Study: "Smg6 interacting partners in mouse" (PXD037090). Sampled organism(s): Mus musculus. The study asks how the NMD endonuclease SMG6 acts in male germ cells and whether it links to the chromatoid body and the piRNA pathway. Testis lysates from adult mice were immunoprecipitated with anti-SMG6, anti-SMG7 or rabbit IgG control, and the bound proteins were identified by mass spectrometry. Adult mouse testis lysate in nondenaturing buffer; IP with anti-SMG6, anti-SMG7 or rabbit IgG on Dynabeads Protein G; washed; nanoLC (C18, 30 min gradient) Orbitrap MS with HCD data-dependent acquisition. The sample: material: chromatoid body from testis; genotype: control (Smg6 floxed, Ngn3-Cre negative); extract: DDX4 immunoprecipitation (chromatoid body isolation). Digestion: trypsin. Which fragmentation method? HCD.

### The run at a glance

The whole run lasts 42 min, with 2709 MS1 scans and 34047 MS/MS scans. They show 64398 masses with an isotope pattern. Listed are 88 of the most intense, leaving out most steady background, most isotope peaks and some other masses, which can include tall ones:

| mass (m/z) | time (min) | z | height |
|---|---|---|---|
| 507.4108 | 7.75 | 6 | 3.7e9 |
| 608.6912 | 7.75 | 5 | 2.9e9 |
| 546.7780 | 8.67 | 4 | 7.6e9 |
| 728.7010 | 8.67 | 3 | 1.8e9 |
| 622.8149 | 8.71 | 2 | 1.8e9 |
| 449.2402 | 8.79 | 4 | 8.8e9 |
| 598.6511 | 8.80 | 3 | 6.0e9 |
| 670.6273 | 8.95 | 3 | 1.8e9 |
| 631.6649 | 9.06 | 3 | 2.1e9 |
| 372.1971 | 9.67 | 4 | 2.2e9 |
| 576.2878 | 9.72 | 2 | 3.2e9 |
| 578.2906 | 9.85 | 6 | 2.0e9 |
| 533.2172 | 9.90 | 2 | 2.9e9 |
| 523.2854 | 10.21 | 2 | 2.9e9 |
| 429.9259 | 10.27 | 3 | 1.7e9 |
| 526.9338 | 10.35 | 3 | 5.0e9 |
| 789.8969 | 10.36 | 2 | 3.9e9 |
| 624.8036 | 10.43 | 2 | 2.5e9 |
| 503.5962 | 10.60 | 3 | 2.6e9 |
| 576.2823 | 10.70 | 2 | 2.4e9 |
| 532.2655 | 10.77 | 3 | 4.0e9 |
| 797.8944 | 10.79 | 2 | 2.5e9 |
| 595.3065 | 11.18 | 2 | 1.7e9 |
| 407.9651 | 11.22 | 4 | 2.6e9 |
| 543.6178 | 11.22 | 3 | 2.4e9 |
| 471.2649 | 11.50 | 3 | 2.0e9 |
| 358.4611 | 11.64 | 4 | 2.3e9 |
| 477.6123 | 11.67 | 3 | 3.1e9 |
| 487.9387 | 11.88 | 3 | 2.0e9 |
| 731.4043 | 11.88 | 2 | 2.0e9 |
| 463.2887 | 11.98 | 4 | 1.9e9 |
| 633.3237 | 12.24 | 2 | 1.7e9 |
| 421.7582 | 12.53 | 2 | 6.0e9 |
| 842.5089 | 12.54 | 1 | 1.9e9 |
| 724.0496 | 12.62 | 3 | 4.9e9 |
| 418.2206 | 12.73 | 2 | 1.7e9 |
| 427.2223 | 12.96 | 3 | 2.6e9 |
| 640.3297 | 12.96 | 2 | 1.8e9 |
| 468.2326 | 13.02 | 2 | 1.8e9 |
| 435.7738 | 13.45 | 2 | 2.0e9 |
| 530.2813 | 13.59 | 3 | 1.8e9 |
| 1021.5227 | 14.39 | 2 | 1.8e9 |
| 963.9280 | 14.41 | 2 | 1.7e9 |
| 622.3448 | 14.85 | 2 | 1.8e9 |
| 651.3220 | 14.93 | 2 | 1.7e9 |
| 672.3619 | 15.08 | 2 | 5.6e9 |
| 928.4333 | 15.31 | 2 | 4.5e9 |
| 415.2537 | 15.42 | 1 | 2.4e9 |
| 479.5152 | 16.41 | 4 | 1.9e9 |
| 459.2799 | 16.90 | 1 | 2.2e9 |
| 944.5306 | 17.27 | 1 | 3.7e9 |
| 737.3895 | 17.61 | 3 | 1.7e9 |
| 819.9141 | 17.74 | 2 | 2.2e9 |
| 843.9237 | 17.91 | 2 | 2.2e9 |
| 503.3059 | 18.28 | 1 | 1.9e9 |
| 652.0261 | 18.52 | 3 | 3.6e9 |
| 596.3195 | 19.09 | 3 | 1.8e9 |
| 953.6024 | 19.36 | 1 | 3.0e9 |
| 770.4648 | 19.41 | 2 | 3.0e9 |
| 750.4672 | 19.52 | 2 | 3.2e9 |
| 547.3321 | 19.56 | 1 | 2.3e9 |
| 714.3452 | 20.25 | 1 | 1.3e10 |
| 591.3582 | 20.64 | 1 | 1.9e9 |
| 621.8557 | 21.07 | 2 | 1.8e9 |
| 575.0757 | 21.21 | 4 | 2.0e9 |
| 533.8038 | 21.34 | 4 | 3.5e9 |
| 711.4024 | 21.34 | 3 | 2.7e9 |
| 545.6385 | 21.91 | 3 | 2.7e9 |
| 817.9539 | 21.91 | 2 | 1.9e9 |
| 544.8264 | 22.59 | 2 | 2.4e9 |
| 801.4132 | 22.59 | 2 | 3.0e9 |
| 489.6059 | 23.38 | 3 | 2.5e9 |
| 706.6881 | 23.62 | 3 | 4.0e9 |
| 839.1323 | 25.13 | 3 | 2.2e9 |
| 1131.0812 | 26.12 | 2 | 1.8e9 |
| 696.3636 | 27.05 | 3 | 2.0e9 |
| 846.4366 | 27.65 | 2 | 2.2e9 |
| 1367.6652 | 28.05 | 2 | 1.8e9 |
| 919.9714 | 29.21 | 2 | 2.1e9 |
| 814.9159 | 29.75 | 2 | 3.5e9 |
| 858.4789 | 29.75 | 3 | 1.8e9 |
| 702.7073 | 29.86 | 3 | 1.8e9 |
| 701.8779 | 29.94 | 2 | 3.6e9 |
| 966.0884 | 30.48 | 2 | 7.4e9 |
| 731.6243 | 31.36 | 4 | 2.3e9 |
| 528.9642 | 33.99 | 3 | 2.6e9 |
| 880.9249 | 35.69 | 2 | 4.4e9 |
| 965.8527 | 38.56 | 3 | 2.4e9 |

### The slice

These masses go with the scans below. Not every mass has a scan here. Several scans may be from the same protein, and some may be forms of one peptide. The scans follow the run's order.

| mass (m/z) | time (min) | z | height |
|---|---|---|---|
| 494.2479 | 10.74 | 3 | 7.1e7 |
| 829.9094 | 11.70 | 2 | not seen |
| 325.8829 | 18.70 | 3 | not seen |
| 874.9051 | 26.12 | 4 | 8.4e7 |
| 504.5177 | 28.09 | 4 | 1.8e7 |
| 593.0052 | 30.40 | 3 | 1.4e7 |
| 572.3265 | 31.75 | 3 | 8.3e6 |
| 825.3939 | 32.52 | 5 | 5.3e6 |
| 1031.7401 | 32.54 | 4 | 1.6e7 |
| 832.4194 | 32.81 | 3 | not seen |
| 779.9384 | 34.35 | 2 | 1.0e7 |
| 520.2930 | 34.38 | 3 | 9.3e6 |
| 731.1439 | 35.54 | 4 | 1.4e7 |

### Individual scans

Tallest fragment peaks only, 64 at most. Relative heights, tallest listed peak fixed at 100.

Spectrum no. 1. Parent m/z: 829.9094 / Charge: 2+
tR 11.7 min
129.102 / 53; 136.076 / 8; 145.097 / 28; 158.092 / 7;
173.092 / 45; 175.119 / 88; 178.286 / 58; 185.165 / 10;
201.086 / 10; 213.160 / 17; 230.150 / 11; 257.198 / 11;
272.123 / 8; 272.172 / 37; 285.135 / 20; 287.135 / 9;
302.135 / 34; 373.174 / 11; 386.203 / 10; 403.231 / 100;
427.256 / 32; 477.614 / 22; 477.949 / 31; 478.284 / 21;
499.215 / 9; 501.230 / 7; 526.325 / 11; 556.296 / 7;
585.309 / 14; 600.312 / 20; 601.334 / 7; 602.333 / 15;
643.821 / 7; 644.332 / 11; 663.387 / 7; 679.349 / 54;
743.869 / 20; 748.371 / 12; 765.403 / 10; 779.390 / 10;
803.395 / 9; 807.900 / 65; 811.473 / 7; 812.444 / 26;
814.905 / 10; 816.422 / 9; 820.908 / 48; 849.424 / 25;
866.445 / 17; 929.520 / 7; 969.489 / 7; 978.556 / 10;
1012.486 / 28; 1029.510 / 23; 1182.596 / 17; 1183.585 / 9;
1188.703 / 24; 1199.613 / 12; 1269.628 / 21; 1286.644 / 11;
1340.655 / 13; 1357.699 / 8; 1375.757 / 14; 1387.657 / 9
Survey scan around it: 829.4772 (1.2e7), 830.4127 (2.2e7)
Peptide candidates:
* TAEASGLYTYSSRPR | 99%
Peaks accounted for: immonium Y (136.076); a2 (145.097); y1-17 (158.092); b2 (173.092); y1 (175.119); AE internal (201.086); AEA internal (272.123); y2 (272.172); b3 (302.135); b4 (373.174); b6-18 (499.215); y5-17 (585.309); y10^2 (600.312); y5 (602.333); y11^2 (643.821); y12^2 (679.349); y13^2 (743.869); y6-17 (748.371); y6 (765.403); y14^2 (779.390); precursor-18^2 (820.908); y7-17 (849.424); y7 (866.445); y8-17 (1012.486); y8 (1029.510); y10-17 (1182.596); y10 (1199.613); y11-17 (1269.628); y11 (1286.644); y12-17 (1340.655); y12 (1357.699); b13 (1387.657)

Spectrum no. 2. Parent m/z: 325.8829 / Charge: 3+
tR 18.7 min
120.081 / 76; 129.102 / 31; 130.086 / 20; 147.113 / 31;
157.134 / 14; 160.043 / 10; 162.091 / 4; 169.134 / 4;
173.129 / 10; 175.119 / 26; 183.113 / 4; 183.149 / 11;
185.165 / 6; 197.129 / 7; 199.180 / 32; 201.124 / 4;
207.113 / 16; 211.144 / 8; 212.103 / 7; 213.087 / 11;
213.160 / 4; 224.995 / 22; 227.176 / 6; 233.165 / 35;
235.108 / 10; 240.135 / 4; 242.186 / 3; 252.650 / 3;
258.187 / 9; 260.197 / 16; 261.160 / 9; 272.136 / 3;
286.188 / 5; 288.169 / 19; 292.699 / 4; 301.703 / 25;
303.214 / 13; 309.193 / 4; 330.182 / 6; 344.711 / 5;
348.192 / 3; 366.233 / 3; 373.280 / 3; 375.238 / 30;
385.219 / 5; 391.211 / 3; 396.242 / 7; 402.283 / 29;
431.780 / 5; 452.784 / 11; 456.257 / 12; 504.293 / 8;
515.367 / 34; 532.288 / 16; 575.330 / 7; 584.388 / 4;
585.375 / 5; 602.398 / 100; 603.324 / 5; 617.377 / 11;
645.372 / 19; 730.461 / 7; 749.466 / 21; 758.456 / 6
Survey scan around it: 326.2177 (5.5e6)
Peptide candidates:
* LLFSLVKR | 99%
Peaks accounted for: immonium F (120.081); SL-28 internal (173.129); y1 (175.119); SL-18 internal (183.113); LV-28 internal (185.165); a2 (199.180); SL internal (201.124); FS-28 internal (207.113); LV internal (213.160); b2 (227.176); LF-28 internal (233.165); FS internal (235.108); y4^2 (258.187); LF internal (261.160); y2-17 (286.188); y5-18^2 (292.699); y5^2 (301.703); y2 (303.214); LFS-18 internal (330.182); LFS internal (348.192); y6-18^2 (366.233); y6^2 (375.238); y3 (402.283); y7^2 (431.780); y4 (515.367); y5-18 (584.388); y5-17 (585.375); y5 (602.398); y6 (749.466)

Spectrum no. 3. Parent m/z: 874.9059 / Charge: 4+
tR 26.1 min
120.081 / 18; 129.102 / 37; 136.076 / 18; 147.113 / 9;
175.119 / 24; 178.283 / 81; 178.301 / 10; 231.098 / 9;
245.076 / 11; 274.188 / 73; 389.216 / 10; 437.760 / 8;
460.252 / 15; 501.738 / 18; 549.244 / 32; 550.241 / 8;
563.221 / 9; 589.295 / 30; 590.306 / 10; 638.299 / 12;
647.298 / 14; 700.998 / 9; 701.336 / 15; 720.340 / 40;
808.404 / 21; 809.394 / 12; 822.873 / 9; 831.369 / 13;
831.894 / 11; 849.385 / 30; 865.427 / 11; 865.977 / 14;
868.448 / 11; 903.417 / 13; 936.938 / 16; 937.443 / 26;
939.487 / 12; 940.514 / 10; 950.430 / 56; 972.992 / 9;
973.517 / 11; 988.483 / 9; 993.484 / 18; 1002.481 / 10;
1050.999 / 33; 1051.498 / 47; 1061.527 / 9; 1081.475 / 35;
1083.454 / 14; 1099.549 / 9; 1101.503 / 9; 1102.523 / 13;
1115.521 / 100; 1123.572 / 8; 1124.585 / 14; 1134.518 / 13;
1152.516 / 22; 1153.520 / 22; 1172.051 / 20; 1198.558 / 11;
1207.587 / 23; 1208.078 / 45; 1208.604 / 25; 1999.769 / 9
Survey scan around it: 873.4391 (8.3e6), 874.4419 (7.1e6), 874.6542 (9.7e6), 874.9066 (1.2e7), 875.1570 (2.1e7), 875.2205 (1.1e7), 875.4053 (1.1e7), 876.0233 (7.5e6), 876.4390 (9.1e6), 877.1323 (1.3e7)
Peptide candidates:
* GPQHEPAGEVGSFPRDPGGLDELAMTEMEADVR at M+2 | 99%
Peaks accounted for: immonium F (120.081); y1 (175.119); TE internal (231.098); DE internal (245.076); y2 (274.188); y3 (389.216); y4 (460.252); b10^2 (501.738); b5 (549.244); y5 (589.295); b13-18^2 (638.299); b13^2 (647.298); b21^3 (700.998); b21^3 isotope (701.336); y6 (720.340); b16-17^2 (822.873); y7-18 (831.369); y7 (849.385); b9 (903.417); b19^2 (936.938); b19^2 isotope (937.443); y8 (950.430); b20^2 (993.484); b10 (1002.481); b21^2 (1050.999); b21^2 isotope (1051.498); y9 (1081.475); y20^2 (1101.503); b22^2 (1115.521); y10-18 (1134.518); y10 (1152.516); y10 isotope (1153.520); b23^2 (1172.051); b24-18^2 (1198.558); b24^2 (1207.587)

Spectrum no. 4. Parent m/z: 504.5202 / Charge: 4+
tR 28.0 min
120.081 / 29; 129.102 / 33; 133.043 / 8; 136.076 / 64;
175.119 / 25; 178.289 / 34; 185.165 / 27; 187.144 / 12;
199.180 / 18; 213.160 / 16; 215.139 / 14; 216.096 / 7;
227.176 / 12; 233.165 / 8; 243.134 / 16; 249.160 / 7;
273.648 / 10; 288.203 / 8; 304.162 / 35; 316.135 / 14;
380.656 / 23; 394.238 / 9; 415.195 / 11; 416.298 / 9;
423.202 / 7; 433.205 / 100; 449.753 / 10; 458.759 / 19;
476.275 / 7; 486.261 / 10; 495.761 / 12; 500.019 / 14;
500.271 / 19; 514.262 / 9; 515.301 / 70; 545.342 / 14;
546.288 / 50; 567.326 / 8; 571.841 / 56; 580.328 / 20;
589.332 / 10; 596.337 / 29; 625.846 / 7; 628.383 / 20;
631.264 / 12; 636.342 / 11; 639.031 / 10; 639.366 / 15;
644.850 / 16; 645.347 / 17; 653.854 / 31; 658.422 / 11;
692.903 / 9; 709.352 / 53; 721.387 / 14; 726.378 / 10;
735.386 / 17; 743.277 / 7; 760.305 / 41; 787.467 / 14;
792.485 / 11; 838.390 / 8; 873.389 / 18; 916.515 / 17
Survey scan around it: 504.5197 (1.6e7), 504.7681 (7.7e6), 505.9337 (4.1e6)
Peptide candidates:
* C(+57.02)NRAEELLLEEIEKLR | 99%
Peaks accounted for: a1 (133.043); y1 (175.119); b3^2 (216.096); y2 (288.203); b5^2 (316.135); b6^2 (380.656); y6^2 (394.238); y3 (416.298); y7-18^2 (449.753); y7^2 (458.759); precursor-18^4 (500.019); EIEK internal (500.271); y8^2 (515.301); y4 (545.342); y9^2 (571.841); y10^2 (628.383); b5 (631.264); y5 (658.422); y11^2 (692.903); b6-17 (743.277); b6 (760.305); y6 (787.467); b7 (873.389); y7 (916.515)

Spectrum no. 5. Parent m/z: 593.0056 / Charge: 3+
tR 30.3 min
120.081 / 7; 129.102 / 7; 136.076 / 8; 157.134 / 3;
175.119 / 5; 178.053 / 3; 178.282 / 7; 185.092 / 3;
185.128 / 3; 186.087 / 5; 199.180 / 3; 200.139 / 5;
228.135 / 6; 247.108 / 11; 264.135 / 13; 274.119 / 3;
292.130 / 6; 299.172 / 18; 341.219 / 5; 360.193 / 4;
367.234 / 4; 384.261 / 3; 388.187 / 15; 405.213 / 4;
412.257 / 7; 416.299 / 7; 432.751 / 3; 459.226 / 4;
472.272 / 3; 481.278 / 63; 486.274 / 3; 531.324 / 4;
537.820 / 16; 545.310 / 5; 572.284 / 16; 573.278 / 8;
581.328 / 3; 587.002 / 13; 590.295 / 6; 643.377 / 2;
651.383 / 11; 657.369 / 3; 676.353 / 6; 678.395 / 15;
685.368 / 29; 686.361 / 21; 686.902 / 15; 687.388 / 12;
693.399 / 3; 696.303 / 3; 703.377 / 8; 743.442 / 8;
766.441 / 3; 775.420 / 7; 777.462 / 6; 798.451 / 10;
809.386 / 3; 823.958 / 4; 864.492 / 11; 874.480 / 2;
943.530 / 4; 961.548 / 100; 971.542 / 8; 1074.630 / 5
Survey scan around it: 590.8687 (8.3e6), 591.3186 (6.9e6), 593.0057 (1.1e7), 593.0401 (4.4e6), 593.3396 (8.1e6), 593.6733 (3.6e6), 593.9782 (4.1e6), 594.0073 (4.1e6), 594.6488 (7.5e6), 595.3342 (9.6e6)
Peptide candidates:
* QYLANLLPSVFDKLR | 99%
Peaks accounted for: immonium F (120.081); immonium Y (136.076); LA-28 internal (157.134); y1 (175.119); PS internal (185.092); LA internal (185.128); AN internal (186.087); y3-17^2 (200.139); NL internal (228.135); a2 (264.135); b2-18 (274.119); b2 (292.130); LAN internal (299.172); NLL internal (341.219); b3-17 (388.187); b3 (405.213); LANL internal (412.257); y3 (416.299); y7^2 (432.751); b4-17 (459.226); y8-18^2 (472.272); y8^2 (481.278); y4 (531.324); y9^2 (537.820); b5-18 (572.284); precursor-18^3 (587.002); b5 (590.295); y11^2 (651.383); y5 (678.395); b6-18 (685.368); y12^2 (686.902); b6 (703.377); y13^2 (743.442); y6 (777.462); b7-18 (798.451); y7 (864.492); y8-18 (943.530); y8 (961.548); y9 (1074.630)

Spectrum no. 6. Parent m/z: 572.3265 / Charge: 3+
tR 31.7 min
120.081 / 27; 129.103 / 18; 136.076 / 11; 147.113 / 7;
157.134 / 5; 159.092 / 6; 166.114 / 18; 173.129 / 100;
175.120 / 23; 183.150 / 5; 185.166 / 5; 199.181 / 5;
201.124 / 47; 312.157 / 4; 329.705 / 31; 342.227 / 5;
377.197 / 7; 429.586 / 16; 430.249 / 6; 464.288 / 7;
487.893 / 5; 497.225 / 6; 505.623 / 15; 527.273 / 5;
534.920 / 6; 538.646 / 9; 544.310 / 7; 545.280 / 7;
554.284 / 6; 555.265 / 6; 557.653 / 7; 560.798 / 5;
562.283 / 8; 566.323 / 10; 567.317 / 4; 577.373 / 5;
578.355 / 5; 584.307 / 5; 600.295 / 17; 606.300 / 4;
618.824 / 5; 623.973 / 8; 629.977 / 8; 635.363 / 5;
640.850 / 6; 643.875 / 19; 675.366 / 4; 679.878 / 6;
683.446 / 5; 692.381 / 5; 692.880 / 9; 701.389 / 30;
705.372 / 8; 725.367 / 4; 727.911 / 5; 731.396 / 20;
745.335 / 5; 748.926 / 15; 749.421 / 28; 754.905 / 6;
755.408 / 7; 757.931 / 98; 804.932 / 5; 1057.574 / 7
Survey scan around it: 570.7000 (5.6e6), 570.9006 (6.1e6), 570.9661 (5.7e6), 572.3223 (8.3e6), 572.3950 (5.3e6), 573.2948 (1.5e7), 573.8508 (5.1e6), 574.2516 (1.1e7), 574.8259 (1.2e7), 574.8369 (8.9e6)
Peptide candidates:
* TVLDMLIRDVVERR | 99%
Peaks accounted for: y2^2 (166.114); a2 (173.129); y1 (175.120); b2 (201.124); y5^2 (329.705); y12^3 (505.623); y13^3 (538.646); precursor-18^3 (566.323); y9^2 (578.355); y10-17^2 (635.363); y10^2 (643.875); y11-18^2 (692.381); b12^2 (692.880); y11^2 (701.389); y12-18^2 (748.926); y12-17^2 (749.421); y12^2 (757.931); b9 (1057.574)

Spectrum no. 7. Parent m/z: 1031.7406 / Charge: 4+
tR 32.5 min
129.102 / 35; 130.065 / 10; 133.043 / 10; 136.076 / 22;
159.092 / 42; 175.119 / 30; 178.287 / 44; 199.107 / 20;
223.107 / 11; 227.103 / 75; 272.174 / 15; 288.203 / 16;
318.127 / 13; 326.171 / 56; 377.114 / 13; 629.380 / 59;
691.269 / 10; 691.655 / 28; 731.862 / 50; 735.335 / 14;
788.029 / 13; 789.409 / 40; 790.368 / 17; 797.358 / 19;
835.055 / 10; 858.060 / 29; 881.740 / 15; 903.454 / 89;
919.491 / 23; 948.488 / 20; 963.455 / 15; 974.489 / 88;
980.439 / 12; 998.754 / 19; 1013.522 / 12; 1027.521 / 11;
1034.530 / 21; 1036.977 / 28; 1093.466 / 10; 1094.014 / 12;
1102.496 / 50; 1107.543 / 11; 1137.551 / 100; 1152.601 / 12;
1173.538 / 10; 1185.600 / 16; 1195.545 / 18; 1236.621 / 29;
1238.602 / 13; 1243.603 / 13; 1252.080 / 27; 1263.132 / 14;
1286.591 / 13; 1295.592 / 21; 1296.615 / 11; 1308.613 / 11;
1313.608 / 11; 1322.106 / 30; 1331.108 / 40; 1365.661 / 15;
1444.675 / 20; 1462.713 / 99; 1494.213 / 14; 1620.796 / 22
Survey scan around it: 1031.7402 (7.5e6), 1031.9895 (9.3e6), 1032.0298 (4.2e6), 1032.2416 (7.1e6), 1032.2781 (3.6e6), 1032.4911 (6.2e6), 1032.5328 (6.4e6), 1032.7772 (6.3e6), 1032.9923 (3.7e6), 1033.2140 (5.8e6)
Peptide candidates:
* C(+57.02)SEEGKVSSEEEKTEHLLMWLSAPEVYANC(+57.02)PMLLR at M+1 | 99%
Peaks accounted for: a1 (133.043); immonium Y (136.076); immonium W (159.092); y1 (175.119); PE-28 internal (199.107); PE internal (227.103); y2 (288.203); MW internal (318.127); PEV internal (326.171); b3 (377.114); y5 (629.380); b6 (691.269); b18^3 (691.655); y12^2 (731.862); b19^3 (735.335); y6 (789.409); b20^3 (797.358); b21^3 (835.055); y7 (903.454); y8 (974.489); b17^2 (980.439); b18^2 (1036.977); b19^2 (1102.496); y9 (1137.551); b20^2 (1195.545); y10 (1236.621); b21^2 (1252.080); y21-18^2 (1263.132); b22-18^2 (1286.591); b22^2 (1295.592); b23-18^2 (1322.106); b23^2 (1331.108); y11 (1365.661); y12 (1462.713); y14 (1620.796)

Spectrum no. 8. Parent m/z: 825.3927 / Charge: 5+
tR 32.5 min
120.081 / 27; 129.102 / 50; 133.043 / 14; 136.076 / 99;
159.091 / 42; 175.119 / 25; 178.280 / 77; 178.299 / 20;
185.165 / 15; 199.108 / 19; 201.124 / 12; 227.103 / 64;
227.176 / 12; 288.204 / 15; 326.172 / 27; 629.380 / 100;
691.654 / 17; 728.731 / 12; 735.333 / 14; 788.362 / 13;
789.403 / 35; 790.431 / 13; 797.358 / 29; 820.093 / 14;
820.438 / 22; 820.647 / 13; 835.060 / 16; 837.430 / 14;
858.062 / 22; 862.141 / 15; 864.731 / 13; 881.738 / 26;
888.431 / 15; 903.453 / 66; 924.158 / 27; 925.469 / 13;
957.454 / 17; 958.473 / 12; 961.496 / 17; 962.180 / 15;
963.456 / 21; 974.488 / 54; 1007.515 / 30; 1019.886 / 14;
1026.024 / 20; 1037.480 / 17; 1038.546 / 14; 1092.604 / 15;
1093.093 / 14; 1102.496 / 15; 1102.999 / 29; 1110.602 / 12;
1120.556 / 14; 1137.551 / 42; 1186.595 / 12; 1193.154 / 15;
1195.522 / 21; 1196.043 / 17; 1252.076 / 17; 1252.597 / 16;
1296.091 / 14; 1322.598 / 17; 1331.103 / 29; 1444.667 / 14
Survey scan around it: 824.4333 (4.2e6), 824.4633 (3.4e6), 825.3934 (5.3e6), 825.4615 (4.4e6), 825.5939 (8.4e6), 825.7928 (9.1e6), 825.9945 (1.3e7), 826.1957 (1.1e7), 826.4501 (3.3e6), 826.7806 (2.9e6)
Peptide candidates:
* C(+57.02)SEEGKVSSEEEKTEHLLMWLSAPEVYANC(+57.02)PMLLR | 90%
Peaks accounted for: a1 (133.043); immonium Y (136.076); immonium W (159.091); y1 (175.119); PE-28 internal (199.108); LS internal (201.124); PE internal (227.103); LL internal (227.176); y2 (288.204); PEV internal (326.172); y5 (629.380); b18^3 (691.654); b19^3 (735.333); y6 (789.403); b20^3 (797.358); b21^3 (835.060); y7 (903.453); y8-17 (957.454); y8 (974.488); b19^2 (1102.496); b19^2 isotope (1102.999); y9 (1137.551); b20^2 (1195.522); b21^2 (1252.076); b23-17^2 (1322.598); b23^2 (1331.103)

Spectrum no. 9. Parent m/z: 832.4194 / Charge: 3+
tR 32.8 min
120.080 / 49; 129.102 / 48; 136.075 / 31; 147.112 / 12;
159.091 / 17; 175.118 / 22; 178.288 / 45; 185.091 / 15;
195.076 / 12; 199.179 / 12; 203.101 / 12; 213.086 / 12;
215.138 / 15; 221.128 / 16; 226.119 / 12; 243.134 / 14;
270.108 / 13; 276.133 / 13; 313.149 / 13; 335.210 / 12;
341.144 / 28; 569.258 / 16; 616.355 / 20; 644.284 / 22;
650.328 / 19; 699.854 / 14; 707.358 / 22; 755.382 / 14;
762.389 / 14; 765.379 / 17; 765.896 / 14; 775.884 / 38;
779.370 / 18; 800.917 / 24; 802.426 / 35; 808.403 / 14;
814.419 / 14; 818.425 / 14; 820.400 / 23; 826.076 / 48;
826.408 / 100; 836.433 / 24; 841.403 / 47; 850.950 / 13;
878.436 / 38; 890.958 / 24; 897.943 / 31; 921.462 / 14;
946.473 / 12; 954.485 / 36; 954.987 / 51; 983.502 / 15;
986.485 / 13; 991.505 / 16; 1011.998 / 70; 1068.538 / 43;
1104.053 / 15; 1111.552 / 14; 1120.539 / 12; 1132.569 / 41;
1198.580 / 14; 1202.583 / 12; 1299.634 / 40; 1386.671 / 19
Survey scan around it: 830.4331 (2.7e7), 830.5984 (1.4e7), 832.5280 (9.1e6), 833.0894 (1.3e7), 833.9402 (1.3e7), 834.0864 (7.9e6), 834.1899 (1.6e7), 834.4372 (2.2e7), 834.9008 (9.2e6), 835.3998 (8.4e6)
Peptide candidates:
* ETGALDLLMHMLC(+57.02)NPEPQIRR at M+1 | 99%
Peaks accounted for: y1 (175.118); a2 (203.101); b2-18 (213.086); b3-18 (270.108); y5^2 (335.210); b4-18 (341.144); b6-18 (569.258); y11^2 (707.358); y19^3 (755.382); y12^2 (775.884); precursor-18^3 (826.076); precursor-17^3 (826.408); y13^2 (841.403); y14^2 (897.943); y15^2 (954.485); y15^2 isotope (954.987); y16^2 (1011.998); y17^2 (1068.538); y18^2 (1104.053); y19^2 (1132.569)

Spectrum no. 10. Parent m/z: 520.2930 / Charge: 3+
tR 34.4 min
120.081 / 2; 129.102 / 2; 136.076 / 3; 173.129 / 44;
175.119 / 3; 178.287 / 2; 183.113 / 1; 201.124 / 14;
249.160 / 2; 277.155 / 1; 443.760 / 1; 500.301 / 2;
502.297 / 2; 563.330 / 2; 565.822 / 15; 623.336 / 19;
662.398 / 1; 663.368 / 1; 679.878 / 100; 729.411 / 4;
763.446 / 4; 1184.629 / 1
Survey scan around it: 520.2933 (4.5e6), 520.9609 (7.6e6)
Relative to scan 6, the neutral mass is about 156.10 Da lighter. Shared peaks include scan 6's b2 and y1. Moved by the same mass, divided by the ion's charge: that scan's y9^2 to 500.301 (y8^2 here), y10^2 to 565.822 (y9^2 here), y11^2 to 623.336 (y10^2 here), y12^2 to 679.878 (y11^2 here).
Peptide candidates:
* TVLDMLIRDVVER | 99%
Peaks accounted for: a2 (173.129); y1 (175.119); b2-18 (183.113); b2 (201.124); y7^2 (443.760); y8^2 (500.301); y4 (502.297); y9^2 (565.822); y10^2 (623.336); y11^2 (679.878); y12^2 (729.411)

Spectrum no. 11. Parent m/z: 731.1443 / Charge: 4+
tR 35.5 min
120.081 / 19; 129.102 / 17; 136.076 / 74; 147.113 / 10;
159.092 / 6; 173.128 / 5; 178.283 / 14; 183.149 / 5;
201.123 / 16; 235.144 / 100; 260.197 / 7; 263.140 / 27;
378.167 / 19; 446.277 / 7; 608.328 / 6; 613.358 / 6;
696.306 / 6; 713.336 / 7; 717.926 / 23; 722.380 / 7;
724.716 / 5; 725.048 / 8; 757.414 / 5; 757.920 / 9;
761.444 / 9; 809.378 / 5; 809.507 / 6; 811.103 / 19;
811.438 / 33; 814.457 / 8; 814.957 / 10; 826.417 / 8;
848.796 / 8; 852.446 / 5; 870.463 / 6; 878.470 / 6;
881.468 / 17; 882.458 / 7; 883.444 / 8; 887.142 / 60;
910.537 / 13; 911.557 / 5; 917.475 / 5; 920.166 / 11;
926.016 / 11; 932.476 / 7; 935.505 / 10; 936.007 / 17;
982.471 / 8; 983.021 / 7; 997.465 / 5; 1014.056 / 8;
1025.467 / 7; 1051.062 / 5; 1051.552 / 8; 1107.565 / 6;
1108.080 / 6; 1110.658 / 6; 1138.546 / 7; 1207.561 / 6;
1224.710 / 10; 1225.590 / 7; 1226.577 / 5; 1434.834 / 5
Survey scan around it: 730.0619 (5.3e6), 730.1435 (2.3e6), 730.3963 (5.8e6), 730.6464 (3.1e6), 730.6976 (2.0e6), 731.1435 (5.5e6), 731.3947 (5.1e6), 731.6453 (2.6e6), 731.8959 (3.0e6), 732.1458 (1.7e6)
Peptide candidates:
* YVDISENHITDISPLNSLTHLLWLK | 90%
Peaks accounted for: y1-18 (129.102); immonium Y (136.076); y1 (147.113); immonium W (159.092); IS-28 internal (173.128); IS internal (201.123); a2 (235.144); y2 (260.197); b2 (263.140); b3 (378.167); y3 (446.277); y12^2 (717.926); y13^2 (761.444); y6 (809.507); y21^3 (811.103); y21^3 isotope (811.438); y22^3 (848.796); y23^3 (887.142); y24^3 (920.166); y16^2 (926.016); y9 (1110.658); y10 (1224.710); y12 (1434.834)

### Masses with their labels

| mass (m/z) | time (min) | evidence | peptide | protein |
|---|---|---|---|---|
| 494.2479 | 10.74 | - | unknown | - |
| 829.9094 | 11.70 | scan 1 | TAEASGLYTYSSRPR | Rsph3a (or a close relative) |
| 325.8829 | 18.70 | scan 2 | LLFSLVKR | Cul9 (or a close relative) |
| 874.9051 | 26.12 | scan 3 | GPQHEPAGEVGSFPRDPGGLDELAMTEMEADVR at M+2 | Cul9 |
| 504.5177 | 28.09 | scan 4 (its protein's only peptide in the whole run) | C(+57.02)NRAEELLLEEIEKLR | Iqcg (rests on one peptide) |
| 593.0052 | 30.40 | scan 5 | QYLANLLPSVFDKLR | Rsph3a (or a close relative) |
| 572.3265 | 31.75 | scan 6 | TVLDMLIRDVVERR | Rsph3a (or a close relative) |
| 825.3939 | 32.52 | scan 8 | C(+57.02)SEEGKVSSEEEKTEHLLMWLSAPEVYANC(+57.02)PMLLR | Cul9 |
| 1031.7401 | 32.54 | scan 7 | C(+57.02)SEEGKVSSEEEKTEHLLMWLSAPEVYANC(+57.02)PMLLR at M+1 | Cul9 |
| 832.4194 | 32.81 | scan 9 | ETGALDLLMHMLC(+57.02)NPEPQIRR at M+1 | Cul9 |
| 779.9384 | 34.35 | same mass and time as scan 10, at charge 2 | TVLDMLIRDVVER | Rsph3a (or a close relative) |
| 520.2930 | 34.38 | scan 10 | TVLDMLIRDVVER | Rsph3a (or a close relative) |
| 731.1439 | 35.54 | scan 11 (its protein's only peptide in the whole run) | YVDISENHITDISPLNSLTHLLWLK | Lrrc23 (rests on one peptide) |

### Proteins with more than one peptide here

- Scans 1, 5, 6 and 10: 4 peptides of Radial spoke head protein 3 homolog A (Rsph3a, Q3UFY4). These scans cover residues 135-149, 387-401 and 438-451 of its 516 residues. Each could also come from a close relative.
- Scans 2, 3, 7, 8 and 9: 4 peptides of Cullin-9 (Cul9, Q80TT8). These scans cover residues 47-81, 88-120, 164-184 and 255-262 of its 2530 residues. 1 of the peptides could also come from a close relative.